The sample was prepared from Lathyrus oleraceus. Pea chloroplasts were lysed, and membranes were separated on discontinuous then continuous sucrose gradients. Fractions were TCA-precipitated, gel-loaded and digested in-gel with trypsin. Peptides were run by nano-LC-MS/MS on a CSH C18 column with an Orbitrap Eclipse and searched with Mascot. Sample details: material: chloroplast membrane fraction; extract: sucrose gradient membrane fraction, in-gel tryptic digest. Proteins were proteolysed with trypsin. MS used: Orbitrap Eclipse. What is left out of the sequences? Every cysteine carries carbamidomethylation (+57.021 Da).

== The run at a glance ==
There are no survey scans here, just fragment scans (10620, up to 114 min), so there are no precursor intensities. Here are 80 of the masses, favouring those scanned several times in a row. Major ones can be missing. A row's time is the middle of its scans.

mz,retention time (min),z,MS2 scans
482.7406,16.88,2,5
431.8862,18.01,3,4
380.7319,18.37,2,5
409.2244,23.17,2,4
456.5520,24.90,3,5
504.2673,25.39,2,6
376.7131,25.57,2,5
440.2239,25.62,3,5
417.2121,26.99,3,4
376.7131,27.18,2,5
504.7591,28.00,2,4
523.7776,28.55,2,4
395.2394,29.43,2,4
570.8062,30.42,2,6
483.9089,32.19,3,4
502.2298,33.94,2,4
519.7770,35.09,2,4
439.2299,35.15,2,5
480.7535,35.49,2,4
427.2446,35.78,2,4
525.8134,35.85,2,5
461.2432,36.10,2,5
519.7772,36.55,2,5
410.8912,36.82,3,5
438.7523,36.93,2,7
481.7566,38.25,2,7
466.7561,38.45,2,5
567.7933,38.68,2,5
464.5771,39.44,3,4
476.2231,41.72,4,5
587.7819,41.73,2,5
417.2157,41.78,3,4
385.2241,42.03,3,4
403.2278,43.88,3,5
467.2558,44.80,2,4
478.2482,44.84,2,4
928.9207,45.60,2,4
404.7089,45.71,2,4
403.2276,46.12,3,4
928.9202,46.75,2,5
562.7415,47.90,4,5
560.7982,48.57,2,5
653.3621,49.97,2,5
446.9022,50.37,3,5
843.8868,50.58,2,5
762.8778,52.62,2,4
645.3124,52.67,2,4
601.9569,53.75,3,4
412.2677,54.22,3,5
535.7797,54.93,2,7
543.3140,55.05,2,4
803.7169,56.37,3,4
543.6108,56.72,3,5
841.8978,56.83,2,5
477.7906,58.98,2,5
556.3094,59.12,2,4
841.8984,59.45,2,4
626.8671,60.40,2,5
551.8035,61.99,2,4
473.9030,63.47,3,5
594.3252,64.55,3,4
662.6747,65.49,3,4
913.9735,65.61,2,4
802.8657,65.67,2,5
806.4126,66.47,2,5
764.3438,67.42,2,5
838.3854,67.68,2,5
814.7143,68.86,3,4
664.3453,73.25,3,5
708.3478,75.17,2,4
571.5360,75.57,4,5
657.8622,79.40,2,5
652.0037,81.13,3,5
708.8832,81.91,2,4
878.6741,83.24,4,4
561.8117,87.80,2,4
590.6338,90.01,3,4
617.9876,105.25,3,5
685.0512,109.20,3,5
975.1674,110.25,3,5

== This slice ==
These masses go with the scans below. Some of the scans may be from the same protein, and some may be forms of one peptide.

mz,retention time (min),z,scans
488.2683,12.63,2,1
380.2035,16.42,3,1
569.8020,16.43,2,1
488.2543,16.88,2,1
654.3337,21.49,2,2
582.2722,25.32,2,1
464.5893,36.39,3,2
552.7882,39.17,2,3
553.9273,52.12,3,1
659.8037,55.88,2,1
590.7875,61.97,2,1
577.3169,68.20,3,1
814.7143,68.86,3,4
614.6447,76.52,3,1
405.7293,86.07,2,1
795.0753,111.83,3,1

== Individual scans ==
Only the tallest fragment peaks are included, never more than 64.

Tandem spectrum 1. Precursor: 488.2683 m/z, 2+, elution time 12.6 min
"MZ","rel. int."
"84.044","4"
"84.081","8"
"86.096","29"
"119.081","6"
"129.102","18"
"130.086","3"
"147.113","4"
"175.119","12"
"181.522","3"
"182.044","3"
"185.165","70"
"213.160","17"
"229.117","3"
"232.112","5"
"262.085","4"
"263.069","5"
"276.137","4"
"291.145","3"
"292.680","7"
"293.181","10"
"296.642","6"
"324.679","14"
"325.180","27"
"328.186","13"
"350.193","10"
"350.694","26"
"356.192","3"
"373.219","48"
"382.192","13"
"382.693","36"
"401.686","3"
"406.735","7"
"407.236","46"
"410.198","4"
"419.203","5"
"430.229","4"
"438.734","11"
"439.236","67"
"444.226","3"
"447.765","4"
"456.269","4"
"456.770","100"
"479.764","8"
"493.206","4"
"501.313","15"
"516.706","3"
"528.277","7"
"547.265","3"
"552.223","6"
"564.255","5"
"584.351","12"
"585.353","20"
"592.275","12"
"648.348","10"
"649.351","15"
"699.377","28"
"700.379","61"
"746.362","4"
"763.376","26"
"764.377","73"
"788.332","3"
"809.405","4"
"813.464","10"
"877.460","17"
What it could be:
* VLDM[+15.9949]KPTR: 99%
From: Uncharacterized protein (KIW84_054628, A0A9D4WTL2)
Peak assignments: {"y1": 175.119, "y3": 373.219, "y4": 501.313, "y5": 648.348, "y5 2+": 324.679, "y6": 763.376, "y6 2+": 382.192, "y7 2+": 438.734, "b2": 213.160, "b3": 328.186, "y3-NH3": 356.192, "y5-CH4SO": 584.351, "y5-CH4SO 2+": 292.680, "y6-CH4SO": 699.377, "y6-CH4SO 2+": 350.193, "y7-CH4SO 2+": 406.735, "a2": 185.165, "prec-CH4SO 2+": 456.269, "imm. K-NH3": 84.081, "imm. L/I": 86.096}

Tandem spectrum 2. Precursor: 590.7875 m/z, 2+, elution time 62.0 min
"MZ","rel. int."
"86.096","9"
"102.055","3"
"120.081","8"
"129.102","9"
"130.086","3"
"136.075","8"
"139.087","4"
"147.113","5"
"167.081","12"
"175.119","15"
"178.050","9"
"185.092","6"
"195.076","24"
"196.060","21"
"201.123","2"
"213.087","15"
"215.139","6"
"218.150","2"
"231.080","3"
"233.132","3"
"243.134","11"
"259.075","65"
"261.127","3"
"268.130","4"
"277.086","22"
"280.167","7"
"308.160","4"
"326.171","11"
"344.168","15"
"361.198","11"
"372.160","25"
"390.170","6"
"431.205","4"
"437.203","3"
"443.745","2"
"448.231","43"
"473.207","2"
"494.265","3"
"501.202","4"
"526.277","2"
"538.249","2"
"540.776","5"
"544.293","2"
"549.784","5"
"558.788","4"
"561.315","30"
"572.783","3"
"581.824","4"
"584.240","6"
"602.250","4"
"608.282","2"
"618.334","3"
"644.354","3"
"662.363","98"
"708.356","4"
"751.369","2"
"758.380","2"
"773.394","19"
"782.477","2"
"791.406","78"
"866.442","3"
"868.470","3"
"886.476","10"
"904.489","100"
What it could be:
* EM[+15.9949]LETLSWR: 99%
From: Photosynthetic NDH subunit of lumenal location 2 (KIW84_023471, A0A9D4YFL2)
Peak assignments: {"y1": 175.119, "y2": 361.198, "y3": 448.231, "y4": 561.315, "y5": 662.363, "y6": 791.406, "y7": 904.489, "b2": 277.086, "b3": 390.170, "y3-NH3": 431.205, "y4-NH3": 544.293, "y5-H2O": 644.354, "y6-H2O": 773.394, "y7-H2O": 886.476, "y7-H2O 2+": 443.745, "b2-CH4SO": 213.087, "b2-H2O": 259.075, "b3-CH4SO": 326.171, "b3-H2O": 372.160, "b4-H2O": 501.202, "b5-H2O": 602.250, "a1": 102.055, "prec-CH4SO 2+": 558.788, "int(LS)": 201.123, "int(TL)": 215.139, "int(M[+15.9949]L-CO)": 233.132, "int(LE)": 243.134, "int(M[+15.9949]L)": 261.127, "imm. L/I": 86.096}

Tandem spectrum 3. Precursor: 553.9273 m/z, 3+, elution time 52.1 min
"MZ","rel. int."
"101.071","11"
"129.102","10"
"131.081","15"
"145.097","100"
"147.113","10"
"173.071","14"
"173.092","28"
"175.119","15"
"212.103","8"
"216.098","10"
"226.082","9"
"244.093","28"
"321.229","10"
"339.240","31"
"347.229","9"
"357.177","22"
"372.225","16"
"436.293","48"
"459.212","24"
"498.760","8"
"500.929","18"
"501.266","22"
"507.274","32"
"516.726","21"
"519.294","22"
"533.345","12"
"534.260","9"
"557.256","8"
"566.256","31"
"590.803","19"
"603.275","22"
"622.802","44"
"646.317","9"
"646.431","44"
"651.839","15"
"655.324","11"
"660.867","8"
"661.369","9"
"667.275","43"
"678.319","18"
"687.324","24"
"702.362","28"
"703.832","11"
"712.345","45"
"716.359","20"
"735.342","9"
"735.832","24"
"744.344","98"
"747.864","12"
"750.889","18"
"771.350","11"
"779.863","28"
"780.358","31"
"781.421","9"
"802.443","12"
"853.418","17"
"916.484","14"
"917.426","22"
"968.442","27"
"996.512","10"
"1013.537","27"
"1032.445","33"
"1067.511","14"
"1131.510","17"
What it could be:
* TANELVDHLTEM[+15.9949]DR: 99%
From: Photosynthetic NDH subunit of lumenal location 2 (KIW84_023471, A0A9D4YFL2)
Peak assignments: {"y1": 175.119, "y5": 667.275, "y6": 780.358, "y7 2+": 459.212, "y8": 1032.445, "y8 2+": 516.726, "y9": 1131.510, "y9 2+": 566.256, "y10 2+": 622.802, "y11 2+": 687.324, "y12 2+": 744.344, "y13 2+": 779.863, "b2": 173.092, "y5-CH4SO": 603.275, "y6-CH4SO": 716.359, "y7-CH4SO": 853.418, "y8-CH4SO": 968.442, "y9-CH4SO": 1067.511, "y9-CH4SO 2+": 534.260, "y9-H2O 2+": 557.256, "y10-CH4SO 2+": 590.803, "y11-CH4SO 2+": 655.324, "y11-H2O 2+": 678.319, "y12-CH4SO 2+": 712.345, "y12-H2O 2+": 735.342, "y12-NH3 2+": 735.832, "y13-CH4SO 2+": 747.864, "y13-NH3 2+": 771.350, "a2": 145.097, "int(NE-CO)": 216.098, "int(NE-H2O)": 226.082, "int(NE)": 244.093, "int(NEL)": 357.177}

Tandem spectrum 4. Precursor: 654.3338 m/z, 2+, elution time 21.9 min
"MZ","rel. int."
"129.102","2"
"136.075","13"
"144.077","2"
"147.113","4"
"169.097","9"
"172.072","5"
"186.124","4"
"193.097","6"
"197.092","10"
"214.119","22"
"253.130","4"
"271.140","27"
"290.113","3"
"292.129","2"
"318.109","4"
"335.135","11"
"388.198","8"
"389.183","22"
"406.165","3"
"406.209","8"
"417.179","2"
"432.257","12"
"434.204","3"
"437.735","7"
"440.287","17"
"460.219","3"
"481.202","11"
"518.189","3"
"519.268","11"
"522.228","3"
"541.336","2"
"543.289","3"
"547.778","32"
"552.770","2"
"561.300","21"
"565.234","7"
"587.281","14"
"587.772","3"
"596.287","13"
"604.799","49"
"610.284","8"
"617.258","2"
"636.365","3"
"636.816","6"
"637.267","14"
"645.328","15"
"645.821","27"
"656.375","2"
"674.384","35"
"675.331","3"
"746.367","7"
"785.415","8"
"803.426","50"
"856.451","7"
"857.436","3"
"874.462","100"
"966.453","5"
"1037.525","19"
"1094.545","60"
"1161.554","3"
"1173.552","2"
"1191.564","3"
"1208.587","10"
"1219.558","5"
What it could be:
* VNGYAEIEREK: 99%
From: ATP synthase subunit b, chloroplastic (atpF, P08214)
Peak assignments: {"y1": 147.113, "y3": 432.257, "y4": 561.300, "y5": 674.384, "y6": 803.426, "y7": 874.462, "y7 2+": 437.735, "y8": 1037.525, "y8 2+": 519.268, "y9": 1094.545, "y9 2+": 547.778, "y10": 1208.587, "y10 2+": 604.799, "b2": 214.119, "b3": 271.140, "b4": 434.204, "b10": 1161.554, "y1-H2O": 129.102, "y4-H2O": 543.289, "y5-H2O": 656.375, "y6-H2O": 785.415, "y7-H2O": 856.451, "y7-NH3": 857.436, "y10-NH3": 1191.564, "y10-NH3 2+": 596.287, "b2-NH3": 197.092, "b3-H2O": 253.130, "b4-NH3": 417.179, "b6-NH3": 617.258, "a2": 186.124, "a4": 406.209, "prec-H2O 2+": 645.328, "prec-NH3 2+": 645.821, "int(NG-CO)": 144.077, "int(NG)": 172.072, "int(GYA)": 292.129, "int(NGY)": 335.135, "imm. Y": 136.075}

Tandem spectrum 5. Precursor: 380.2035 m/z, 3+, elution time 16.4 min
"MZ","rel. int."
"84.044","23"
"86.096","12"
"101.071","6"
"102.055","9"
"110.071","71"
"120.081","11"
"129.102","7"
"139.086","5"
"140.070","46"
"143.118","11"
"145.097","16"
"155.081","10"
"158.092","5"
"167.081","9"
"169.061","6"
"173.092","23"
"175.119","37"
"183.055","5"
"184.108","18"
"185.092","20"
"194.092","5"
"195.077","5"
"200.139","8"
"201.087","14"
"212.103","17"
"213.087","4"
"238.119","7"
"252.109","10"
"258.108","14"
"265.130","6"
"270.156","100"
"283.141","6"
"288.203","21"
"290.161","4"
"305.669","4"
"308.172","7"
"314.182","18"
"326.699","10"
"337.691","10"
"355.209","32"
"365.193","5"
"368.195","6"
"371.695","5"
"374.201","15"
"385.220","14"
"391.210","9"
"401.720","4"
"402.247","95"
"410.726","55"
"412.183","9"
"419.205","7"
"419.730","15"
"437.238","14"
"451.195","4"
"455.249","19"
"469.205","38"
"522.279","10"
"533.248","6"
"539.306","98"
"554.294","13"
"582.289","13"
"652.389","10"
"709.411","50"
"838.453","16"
What it could be:
* QTAEGLHNLR: 99%
From: Photosynthetic NDH subunit of lumenal location 2 (KIW84_023471, A0A9D4YFL2)
Peak assignments: {"y1": 175.119, "y2": 288.203, "y3": 402.247, "y4": 539.306, "y4 2+": 270.156, "y5": 652.389, "y5 2+": 326.699, "y6": 709.411, "y6 2+": 355.209, "y7": 838.453, "y7 2+": 419.730, "y8 2+": 455.249, "y1-NH3": 158.092, "y3-NH3": 385.220, "y4-NH3": 522.279, "y7-H2O 2+": 410.726, "b2-H2O": 212.103, "b2-NH3": 213.087, "b3-H2O": 283.141, "b4-H2O": 412.183, "b5-H2O": 469.205, "b6-H2O": 582.289, "a1": 101.071, "prec-H2O 3+": 374.201, "int(TA-CO)": 145.097, "int(TA-H2O)": 155.081, "int(TA)": 173.092, "int(AE)": 201.087, "int(HN)": 252.109, "int(AEG)": 258.108, "int(GLH)": 308.172, "int(LHN)": 365.193, "imm. E-H2O": 84.044, "imm. L/I": 86.096, "imm. E": 102.055, "imm. H": 110.071}

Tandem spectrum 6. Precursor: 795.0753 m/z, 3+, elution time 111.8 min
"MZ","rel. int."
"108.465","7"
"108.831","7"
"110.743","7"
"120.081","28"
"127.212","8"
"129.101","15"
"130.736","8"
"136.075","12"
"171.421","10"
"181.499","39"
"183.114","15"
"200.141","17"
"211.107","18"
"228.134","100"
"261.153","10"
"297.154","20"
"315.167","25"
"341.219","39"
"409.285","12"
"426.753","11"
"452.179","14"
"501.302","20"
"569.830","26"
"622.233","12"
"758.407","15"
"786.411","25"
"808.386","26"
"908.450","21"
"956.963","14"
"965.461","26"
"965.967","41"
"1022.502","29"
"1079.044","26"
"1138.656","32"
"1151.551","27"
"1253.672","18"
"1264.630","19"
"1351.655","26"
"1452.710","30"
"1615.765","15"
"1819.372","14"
What it could be:
* LNLINSIYTSLEQFENDKNK: 99%
From: ATP synthase subunit b, chloroplastic (atpF, P08214)
Peak assignments: {"y2": 261.153, "y8": 1022.502, "y9": 1151.551, "y10": 1264.630, "y11": 1351.655, "y12": 1452.710, "y13": 1615.765, "y13 2+": 808.386, "y15 2+": 908.450, "y16 2+": 965.461, "b2": 228.134, "b3": 341.219, "y16-NH3 2+": 956.963, "b2-NH3": 211.107, "a2": 200.141, "int(INS-H2O)": 297.154, "int(INS)": 315.167, "imm. F": 120.081, "imm. Y": 136.075, "y16 2+ isotope": 965.967}

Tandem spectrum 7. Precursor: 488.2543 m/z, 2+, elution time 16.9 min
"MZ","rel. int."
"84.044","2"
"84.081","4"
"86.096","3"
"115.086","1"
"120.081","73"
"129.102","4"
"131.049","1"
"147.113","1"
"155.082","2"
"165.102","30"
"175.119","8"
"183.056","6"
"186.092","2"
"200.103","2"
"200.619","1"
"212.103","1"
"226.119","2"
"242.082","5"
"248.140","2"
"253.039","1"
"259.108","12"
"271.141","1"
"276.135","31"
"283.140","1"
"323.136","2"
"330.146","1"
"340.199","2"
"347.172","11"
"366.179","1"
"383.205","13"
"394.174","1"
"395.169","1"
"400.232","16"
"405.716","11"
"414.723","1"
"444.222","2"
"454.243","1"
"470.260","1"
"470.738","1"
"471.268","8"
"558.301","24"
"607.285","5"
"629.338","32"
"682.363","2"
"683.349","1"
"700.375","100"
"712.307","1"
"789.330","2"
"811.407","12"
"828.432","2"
What it could be:
* FQAASAPGAR: 99%
From: Rho termination factor-like N-terminal domain-containing protein (KIW84_061499, A0A9D5A4I8)
Peak assignments: {"y1": 175.119, "y4": 400.232, "y5": 471.268, "y6": 558.301, "y7": 629.338, "y8": 700.375, "y9": 828.432, "y9 2+": 414.723, "b2": 276.135, "b3": 347.172, "y4-NH3": 383.205, "y5-NH3": 454.243, "y6-NH3 2+": 271.141, "y8-H2O": 682.363, "y8-NH3": 683.349, "y9-NH3": 811.407, "y9-H2O 2+": 405.716, "b2-NH3": 259.108, "b3-NH3": 330.146, "a2": 248.140, "int(PG)": 155.082, "int(QA)": 200.103, "int(APG)": 226.119, "imm. Q-NH3": 84.044, "imm. F": 120.081}

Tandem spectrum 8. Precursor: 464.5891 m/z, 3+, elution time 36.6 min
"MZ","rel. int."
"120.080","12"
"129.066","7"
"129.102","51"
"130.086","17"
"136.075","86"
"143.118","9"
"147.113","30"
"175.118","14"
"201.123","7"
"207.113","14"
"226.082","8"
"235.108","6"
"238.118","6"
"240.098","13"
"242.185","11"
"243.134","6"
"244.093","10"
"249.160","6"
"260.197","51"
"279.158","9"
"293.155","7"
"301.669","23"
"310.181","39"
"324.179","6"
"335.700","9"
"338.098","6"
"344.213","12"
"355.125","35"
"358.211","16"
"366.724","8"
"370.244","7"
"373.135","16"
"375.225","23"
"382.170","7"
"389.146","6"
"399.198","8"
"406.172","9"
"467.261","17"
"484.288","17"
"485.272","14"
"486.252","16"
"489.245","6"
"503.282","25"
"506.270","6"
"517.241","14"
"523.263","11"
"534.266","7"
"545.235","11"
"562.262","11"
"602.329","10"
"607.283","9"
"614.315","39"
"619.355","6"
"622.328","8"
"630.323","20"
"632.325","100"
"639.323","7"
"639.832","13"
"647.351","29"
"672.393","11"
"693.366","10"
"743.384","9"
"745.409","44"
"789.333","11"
What it could be:
* LKQNYLEQDLK: 99%
From: Photosynthetic NDH subunit of lumenal location 2 (KIW84_023471, A0A9D4YFL2)
Peak assignments: {"y1": 147.113, "y2": 260.197, "y3": 375.225, "y4": 503.282, "y5": 632.325, "y6": 745.409, "y10 2+": 639.832, "b2": 242.185, "b3": 370.244, "b4": 484.288, "b5": 647.351, "b5 2+": 324.179, "y1-H2O": 129.102, "y1-NH3": 130.086, "y4-H2O": 485.272, "y4-NH3": 486.252, "y5-H2O": 614.315, "b4-NH3": 467.261, "b5-NH3": 630.323, "a5": 619.355, "int(LE)": 243.134, "int(QD)": 244.093, "int(EQD-H2O)": 355.125, "int(EQD)": 373.135, "int(QNY)": 406.172, "int(KQNY)": 534.266, "imm. Y": 136.075}

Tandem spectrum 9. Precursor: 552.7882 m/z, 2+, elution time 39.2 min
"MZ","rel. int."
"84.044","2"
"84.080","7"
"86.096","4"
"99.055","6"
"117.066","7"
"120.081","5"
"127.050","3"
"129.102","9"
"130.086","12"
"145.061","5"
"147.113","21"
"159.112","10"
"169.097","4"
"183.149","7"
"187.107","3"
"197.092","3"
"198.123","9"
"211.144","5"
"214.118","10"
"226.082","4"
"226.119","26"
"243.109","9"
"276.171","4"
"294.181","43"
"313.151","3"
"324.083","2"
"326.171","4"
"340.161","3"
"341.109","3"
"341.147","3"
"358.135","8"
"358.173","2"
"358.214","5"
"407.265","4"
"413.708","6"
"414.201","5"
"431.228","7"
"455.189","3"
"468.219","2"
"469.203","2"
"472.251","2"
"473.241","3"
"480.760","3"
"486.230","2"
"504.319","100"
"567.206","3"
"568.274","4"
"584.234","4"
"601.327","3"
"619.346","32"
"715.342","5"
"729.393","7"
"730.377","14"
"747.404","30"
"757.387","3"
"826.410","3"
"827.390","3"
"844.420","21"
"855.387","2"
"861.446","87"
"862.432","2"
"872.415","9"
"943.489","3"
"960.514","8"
What it could be: not identified

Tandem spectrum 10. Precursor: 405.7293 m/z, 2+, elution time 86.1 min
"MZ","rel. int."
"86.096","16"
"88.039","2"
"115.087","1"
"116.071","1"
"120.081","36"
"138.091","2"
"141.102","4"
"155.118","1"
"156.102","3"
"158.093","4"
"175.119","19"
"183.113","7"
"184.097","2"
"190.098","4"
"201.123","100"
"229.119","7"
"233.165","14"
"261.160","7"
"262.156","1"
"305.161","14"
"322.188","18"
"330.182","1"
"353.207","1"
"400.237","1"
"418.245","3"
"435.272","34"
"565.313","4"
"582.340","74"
What it could be: no peptide assigned

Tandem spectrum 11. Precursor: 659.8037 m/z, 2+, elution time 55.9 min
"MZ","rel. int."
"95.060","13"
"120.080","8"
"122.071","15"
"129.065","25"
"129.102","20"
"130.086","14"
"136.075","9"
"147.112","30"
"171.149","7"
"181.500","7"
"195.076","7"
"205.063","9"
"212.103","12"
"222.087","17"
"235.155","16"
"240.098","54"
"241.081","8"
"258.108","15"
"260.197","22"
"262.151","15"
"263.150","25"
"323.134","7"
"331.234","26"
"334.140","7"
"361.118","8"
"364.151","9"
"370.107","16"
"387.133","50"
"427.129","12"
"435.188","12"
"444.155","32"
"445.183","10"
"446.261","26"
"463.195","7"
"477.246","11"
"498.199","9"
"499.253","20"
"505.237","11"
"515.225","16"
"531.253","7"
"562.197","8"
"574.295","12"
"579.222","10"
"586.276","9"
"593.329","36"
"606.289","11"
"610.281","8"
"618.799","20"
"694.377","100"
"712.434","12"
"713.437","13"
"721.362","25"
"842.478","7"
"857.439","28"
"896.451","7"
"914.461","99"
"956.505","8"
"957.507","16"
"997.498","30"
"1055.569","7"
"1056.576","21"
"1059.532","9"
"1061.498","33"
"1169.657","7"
What it could be:
* EQM[+15.9949]GYTFDALK: 99%
From: Complex III subunit II (KIW84_070535, A0A9D4VI25)
Peak assignments: {"y1": 147.112, "y2": 260.197, "y3": 331.234, "y4": 446.261, "y5": 593.329, "y6": 694.377, "y7": 857.439, "y8": 914.461, "y9": 1061.498, "y9 2+": 531.253, "b2": 258.108, "y1-H2O": 129.102, "y1-NH3": 130.086, "y8-H2O": 896.451, "y9-CH4SO": 997.498, "y9-CH4SO 2+": 499.253, "y10-H2O 2+": 586.276, "b2-H2O": 240.098, "b2-NH3": 241.081, "b3-H2O": 387.133, "b4-H2O": 444.155, "int(M[+15.9949]G)": 205.063, "int(FDA)": 334.140, "int(TFD)": 364.151, "int(TFDA)": 435.188, "imm. F": 120.080, "imm. Y": 136.075}

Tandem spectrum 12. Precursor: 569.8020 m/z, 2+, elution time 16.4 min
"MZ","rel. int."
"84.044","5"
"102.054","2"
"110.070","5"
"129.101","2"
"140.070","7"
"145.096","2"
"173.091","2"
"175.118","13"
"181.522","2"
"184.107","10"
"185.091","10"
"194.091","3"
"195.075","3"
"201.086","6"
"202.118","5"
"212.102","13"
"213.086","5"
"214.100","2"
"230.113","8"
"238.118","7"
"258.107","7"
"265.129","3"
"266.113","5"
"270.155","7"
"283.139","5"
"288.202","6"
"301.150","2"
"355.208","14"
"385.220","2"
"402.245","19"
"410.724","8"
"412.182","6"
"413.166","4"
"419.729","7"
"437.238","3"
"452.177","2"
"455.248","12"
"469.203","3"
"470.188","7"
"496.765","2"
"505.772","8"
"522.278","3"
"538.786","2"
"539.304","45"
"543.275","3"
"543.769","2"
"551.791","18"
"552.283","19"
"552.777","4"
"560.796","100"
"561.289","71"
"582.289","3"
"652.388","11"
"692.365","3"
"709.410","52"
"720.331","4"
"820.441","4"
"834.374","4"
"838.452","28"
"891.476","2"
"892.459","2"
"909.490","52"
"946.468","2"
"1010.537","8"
The same neutral mass as scan 5, at another charge and at about the same time. Recurring here: that scan's y3, y4, y5, y6, y6 2+, y7, y7 2+ and y8 2+.
What it could be:
* QTAEGLHNLR: 99%
From: Photosynthetic NDH subunit of lumenal location 2 (KIW84_023471, A0A9D4YFL2)
Peak assignments: {"y1": 175.118, "y2": 288.202, "y3": 402.245, "y4": 539.304, "y5": 652.388, "y6": 709.410, "y6 2+": 355.208, "y7": 838.452, "y7 2+": 419.729, "y8": 909.490, "y8 2+": 455.248, "y9": 1010.537, "y9 2+": 505.772, "b2": 230.113, "b3": 301.150, "y3-NH3": 385.220, "y4-NH3": 522.278, "y7-H2O": 820.441, "y7-H2O 2+": 410.724, "y8-H2O": 891.476, "y8-NH3": 892.459, "y9-H2O 2+": 496.765, "b2-H2O": 212.102, "b2-NH3": 213.086, "b3-H2O": 283.139, "b4-H2O": 412.182, "b4-NH3": 413.166, "b5-H2O": 469.203, "b5-NH3": 470.188, "b6-H2O": 582.289, "b7-NH3": 720.331, "b8-NH3": 834.374, "b9-H2O": 946.468, "a2": 202.118, "prec-H2O 2+": 560.796, "prec-NH3 2+": 561.289, "int(TA-CO)": 145.096, "int(TA)": 173.091, "int(AE)": 201.086, "int(AEG)": 258.107, "imm. E-H2O": 84.044, "imm. E": 102.054, "imm. H": 110.070}

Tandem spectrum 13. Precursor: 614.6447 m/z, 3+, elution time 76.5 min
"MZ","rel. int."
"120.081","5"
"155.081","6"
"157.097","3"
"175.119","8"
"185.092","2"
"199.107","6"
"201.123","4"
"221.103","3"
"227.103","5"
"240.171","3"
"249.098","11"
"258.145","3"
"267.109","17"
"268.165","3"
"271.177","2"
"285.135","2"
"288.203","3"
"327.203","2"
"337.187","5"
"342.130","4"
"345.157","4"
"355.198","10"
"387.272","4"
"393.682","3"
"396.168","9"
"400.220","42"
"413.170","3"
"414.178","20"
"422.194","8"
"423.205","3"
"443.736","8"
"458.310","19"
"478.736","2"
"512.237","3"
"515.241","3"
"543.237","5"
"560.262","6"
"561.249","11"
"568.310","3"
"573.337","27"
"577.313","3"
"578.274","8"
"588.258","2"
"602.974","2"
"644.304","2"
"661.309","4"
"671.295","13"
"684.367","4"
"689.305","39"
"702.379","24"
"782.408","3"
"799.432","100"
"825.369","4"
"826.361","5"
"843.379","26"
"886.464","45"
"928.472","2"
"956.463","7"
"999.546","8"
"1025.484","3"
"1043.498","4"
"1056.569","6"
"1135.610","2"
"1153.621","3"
What it could be:
* EHFFQPGLSPEDAVLR: 99%
From: Photosynthetic NDH subunit of lumenal location 2 (KIW84_023471, A0A9D4YFL2)
Peak assignments: {"y1": 175.119, "y2": 288.203, "y3": 387.272, "y4": 458.310, "y5": 573.337, "y6": 702.379, "y7": 799.432, "y7 2+": 400.220, "y8": 886.464, "y8 2+": 443.736, "y9": 999.546, "y10": 1056.569, "y11": 1153.621, "y11 2+": 577.313, "b2": 267.109, "b3": 414.178, "b4": 561.249, "b5": 689.305, "b5 2+": 345.157, "b6 2+": 393.682, "b7": 843.379, "b7 2+": 422.194, "b8": 956.463, "b8 2+": 478.736, "b9": 1043.498, "y2-NH3": 271.177, "y6-H2O": 684.367, "y7-NH3": 782.408, "y11-H2O": 1135.610, "y11-H2O 2+": 568.310, "b2-H2O": 249.098, "b3-H2O": 396.168, "b4-H2O": 543.237, "b5-H2O": 671.295, "b7-H2O": 825.369, "b7-NH3": 826.361, "b9-H2O": 1025.484, "a5": 661.309, "a8": 928.472, "int(PG)": 155.081, "int(SP-CO)": 157.097, "int(SP)": 185.092, "int(PE-CO)": 199.107, "int(LS)": 201.123, "int(PE)": 227.103, "int(GLS)": 258.145, "int(PGL)": 268.165, "int(HF)": 285.135, "int(PED)": 342.130, "int(PGLS)": 355.198, "int(PEDA)": 413.170, "int(FFQ)": 423.205, "int(PEDAV)": 512.237, "int(HFFQ)": 560.262, "imm. F": 120.081}

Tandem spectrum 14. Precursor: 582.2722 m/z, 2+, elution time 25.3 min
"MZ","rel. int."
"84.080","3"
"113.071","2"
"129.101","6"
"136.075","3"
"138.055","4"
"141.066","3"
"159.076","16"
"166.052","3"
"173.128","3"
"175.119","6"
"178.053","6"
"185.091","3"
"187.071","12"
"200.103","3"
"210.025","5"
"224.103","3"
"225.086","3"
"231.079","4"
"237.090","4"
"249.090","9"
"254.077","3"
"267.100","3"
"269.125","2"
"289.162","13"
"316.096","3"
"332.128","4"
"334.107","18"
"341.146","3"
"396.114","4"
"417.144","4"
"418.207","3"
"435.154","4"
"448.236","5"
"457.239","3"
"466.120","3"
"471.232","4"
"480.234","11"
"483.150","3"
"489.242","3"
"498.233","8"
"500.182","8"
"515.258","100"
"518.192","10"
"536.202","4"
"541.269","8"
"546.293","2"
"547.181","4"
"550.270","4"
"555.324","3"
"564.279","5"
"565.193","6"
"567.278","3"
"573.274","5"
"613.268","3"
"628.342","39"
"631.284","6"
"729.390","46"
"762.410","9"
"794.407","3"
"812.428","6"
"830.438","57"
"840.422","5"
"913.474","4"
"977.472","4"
What it could be:
* N[+0.9840]AM[+15.9949]TTLPENR: 99%
From: Photosynthetic NDH subunit of lumenal location 2 (KIW84_023471, A0A9D4YFL2)
Peak assignments: {"y1": 175.119, "y2": 289.162, "y3": 418.207, "y4": 515.258, "y5": 628.342, "y6": 729.390, "y7": 830.438, "y8": 977.472, "y8 2+": 489.242, "b2": 187.071, "b3": 334.107, "b4": 435.154, "b5": 536.202, "y4-NH3": 498.233, "y7-H2O": 812.428, "y8-CH4SO": 913.474, "y8-CH4SO 2+": 457.239, "y8-H2O 2+": 480.234, "b3-H2O": 316.096, "b4-H2O": 417.144, "b5-H2O": 518.192, "a2": 159.076, "prec-CH4SO 2+": 550.270, "int(M[+15.9949]T-H2O)": 231.079, "int(M[+15.9949]T)": 249.090, "int(PEN)": 341.146}

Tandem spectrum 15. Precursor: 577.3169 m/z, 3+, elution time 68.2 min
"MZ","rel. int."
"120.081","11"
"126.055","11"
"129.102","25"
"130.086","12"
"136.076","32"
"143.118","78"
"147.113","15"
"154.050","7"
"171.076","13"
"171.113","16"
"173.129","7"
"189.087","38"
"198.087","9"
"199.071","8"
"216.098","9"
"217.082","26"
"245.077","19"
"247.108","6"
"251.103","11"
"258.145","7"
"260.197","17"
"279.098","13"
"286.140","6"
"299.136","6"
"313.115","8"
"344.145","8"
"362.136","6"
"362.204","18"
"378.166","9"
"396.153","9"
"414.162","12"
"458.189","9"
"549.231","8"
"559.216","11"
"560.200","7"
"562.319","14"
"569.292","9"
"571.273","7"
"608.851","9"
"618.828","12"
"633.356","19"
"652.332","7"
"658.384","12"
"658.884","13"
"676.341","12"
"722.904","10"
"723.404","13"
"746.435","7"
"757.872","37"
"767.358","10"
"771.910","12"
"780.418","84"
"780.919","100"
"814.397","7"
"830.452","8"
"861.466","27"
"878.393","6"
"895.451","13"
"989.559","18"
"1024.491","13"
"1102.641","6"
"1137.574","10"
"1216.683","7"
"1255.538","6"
What it could be:
* AVDEVNLKDIASISQK: 99%
From: Complex III subunit II (KIW84_070535, A0A9D4VI25)
Peak assignments: {"y1": 147.113, "y3": 362.204, "y5": 562.319, "y6": 633.356, "y7": 746.435, "y8": 861.466, "y9": 989.559, "y10": 1102.641, "y11": 1216.683, "y11 2+": 608.851, "y12 2+": 658.384, "y13 2+": 722.904, "y14 2+": 780.418, "b2": 171.113, "b3": 286.140, "y1-H2O": 129.102, "y1-NH3": 130.086, "y14-NH3 2+": 771.910, "a2": 143.118, "a3": 258.145, "int(VDE)": 344.145, "int(DEVN)": 458.189, "y12 2+ isotope": 658.884, "y13 2+ isotope": 723.404, "y14 2+ isotope": 780.919}
Probable co-eluting peptide: SEYDVLEKDYNDLK (3+), giving b2 217.082, y2 260.197, y5 652.332, y6 767.358, y7 895.451, y8 1024.491, y9 1137.574

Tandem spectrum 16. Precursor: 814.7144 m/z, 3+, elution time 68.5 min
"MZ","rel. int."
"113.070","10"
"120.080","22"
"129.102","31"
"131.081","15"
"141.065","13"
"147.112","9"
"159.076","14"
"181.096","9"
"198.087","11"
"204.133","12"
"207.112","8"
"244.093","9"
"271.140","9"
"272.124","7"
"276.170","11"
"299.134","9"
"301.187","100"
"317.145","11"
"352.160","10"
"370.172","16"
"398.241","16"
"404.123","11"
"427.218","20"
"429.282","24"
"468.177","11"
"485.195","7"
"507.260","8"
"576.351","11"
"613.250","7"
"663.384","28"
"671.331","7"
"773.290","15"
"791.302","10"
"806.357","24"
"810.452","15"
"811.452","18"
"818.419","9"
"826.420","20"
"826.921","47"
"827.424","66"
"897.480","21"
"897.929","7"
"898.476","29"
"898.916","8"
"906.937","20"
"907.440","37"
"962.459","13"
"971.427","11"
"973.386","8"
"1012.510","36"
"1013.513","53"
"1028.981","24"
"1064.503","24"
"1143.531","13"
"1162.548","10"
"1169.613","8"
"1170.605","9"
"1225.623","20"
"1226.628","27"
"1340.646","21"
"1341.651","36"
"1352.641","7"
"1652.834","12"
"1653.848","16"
What it could be: no reliable match
Seems to contain ions of: GTGTANQCPTIDGGVDSFSFKPGK (3+), giving y1 147.112, b2 159.076, y2 204.133, y3 301.187, b4 317.145, y4 429.282, y5 576.351, y6 663.384, y7 810.452, y8 897.480, y9 1012.510, y12 1225.623, y13 1340.646

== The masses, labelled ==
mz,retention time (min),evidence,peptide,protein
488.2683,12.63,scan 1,VLDM[+15.9949]KPTR,Uncharacterized protein (A0A9D4WTL2)
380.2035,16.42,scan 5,QTAEGLHNLR,Photosynthetic NDH subunit of lumenal location 2 (A0A9D4YFL2)
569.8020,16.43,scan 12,QTAEGLHNLR,Photosynthetic NDH subunit of lumenal location 2 (A0A9D4YFL2)
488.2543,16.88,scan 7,FQAASAPGAR,Rho termination factor-like N-terminal domain-containing protein (A0A9D5A4I8)
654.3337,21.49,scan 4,VNGYAEIEREK,atpF
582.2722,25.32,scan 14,N[+0.9840]AM[+15.9949]TTLPENR,Photosynthetic NDH subunit of lumenal location 2 (A0A9D4YFL2)
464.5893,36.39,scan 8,LKQNYLEQDLK,Photosynthetic NDH subunit of lumenal location 2 (A0A9D4YFL2)
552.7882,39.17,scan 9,no label,-
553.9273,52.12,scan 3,TANELVDHLTEM[+15.9949]DR,Photosynthetic NDH subunit of lumenal location 2 (A0A9D4YFL2)
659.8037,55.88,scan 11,EQM[+15.9949]GYTFDALK,Complex III subunit II (A0A9D4VI25)
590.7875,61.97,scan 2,EM[+15.9949]LETLSWR,Photosynthetic NDH subunit of lumenal location 2 (A0A9D4YFL2)
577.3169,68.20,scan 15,AVDEVNLKDIASISQK,Complex III subunit II (A0A9D4VI25)
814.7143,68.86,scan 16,no label,-
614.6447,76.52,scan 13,EHFFQPGLSPEDAVLR,Photosynthetic NDH subunit of lumenal location 2 (A0A9D4YFL2)
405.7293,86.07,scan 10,no label,-
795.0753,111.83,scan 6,LNLINSIYTSLEQFENDKNK,atpF

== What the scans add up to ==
- Scans 2, 3, 5, 8, 12, 13 and 14: 6 peptides of Photosynthetic NDH subunit of lumenal location 2 (KIW84_023471, A0A9D4YFL2). These scans cover residues 97-112, 115-133, 141-161 and 168-181 of its 210 residues.
- Scans 4 and 6: 2 peptides of ATP synthase subunit b, chloroplastic (atpF, P08214). These scans cover residues 86-116 of its 172 residues.
- Scans 11 and 15: 2 peptides of Complex III subunit II (KIW84_070535, A0A9D4VI25). These scans cover residues 158-168 and 463-478 of its 508 residues.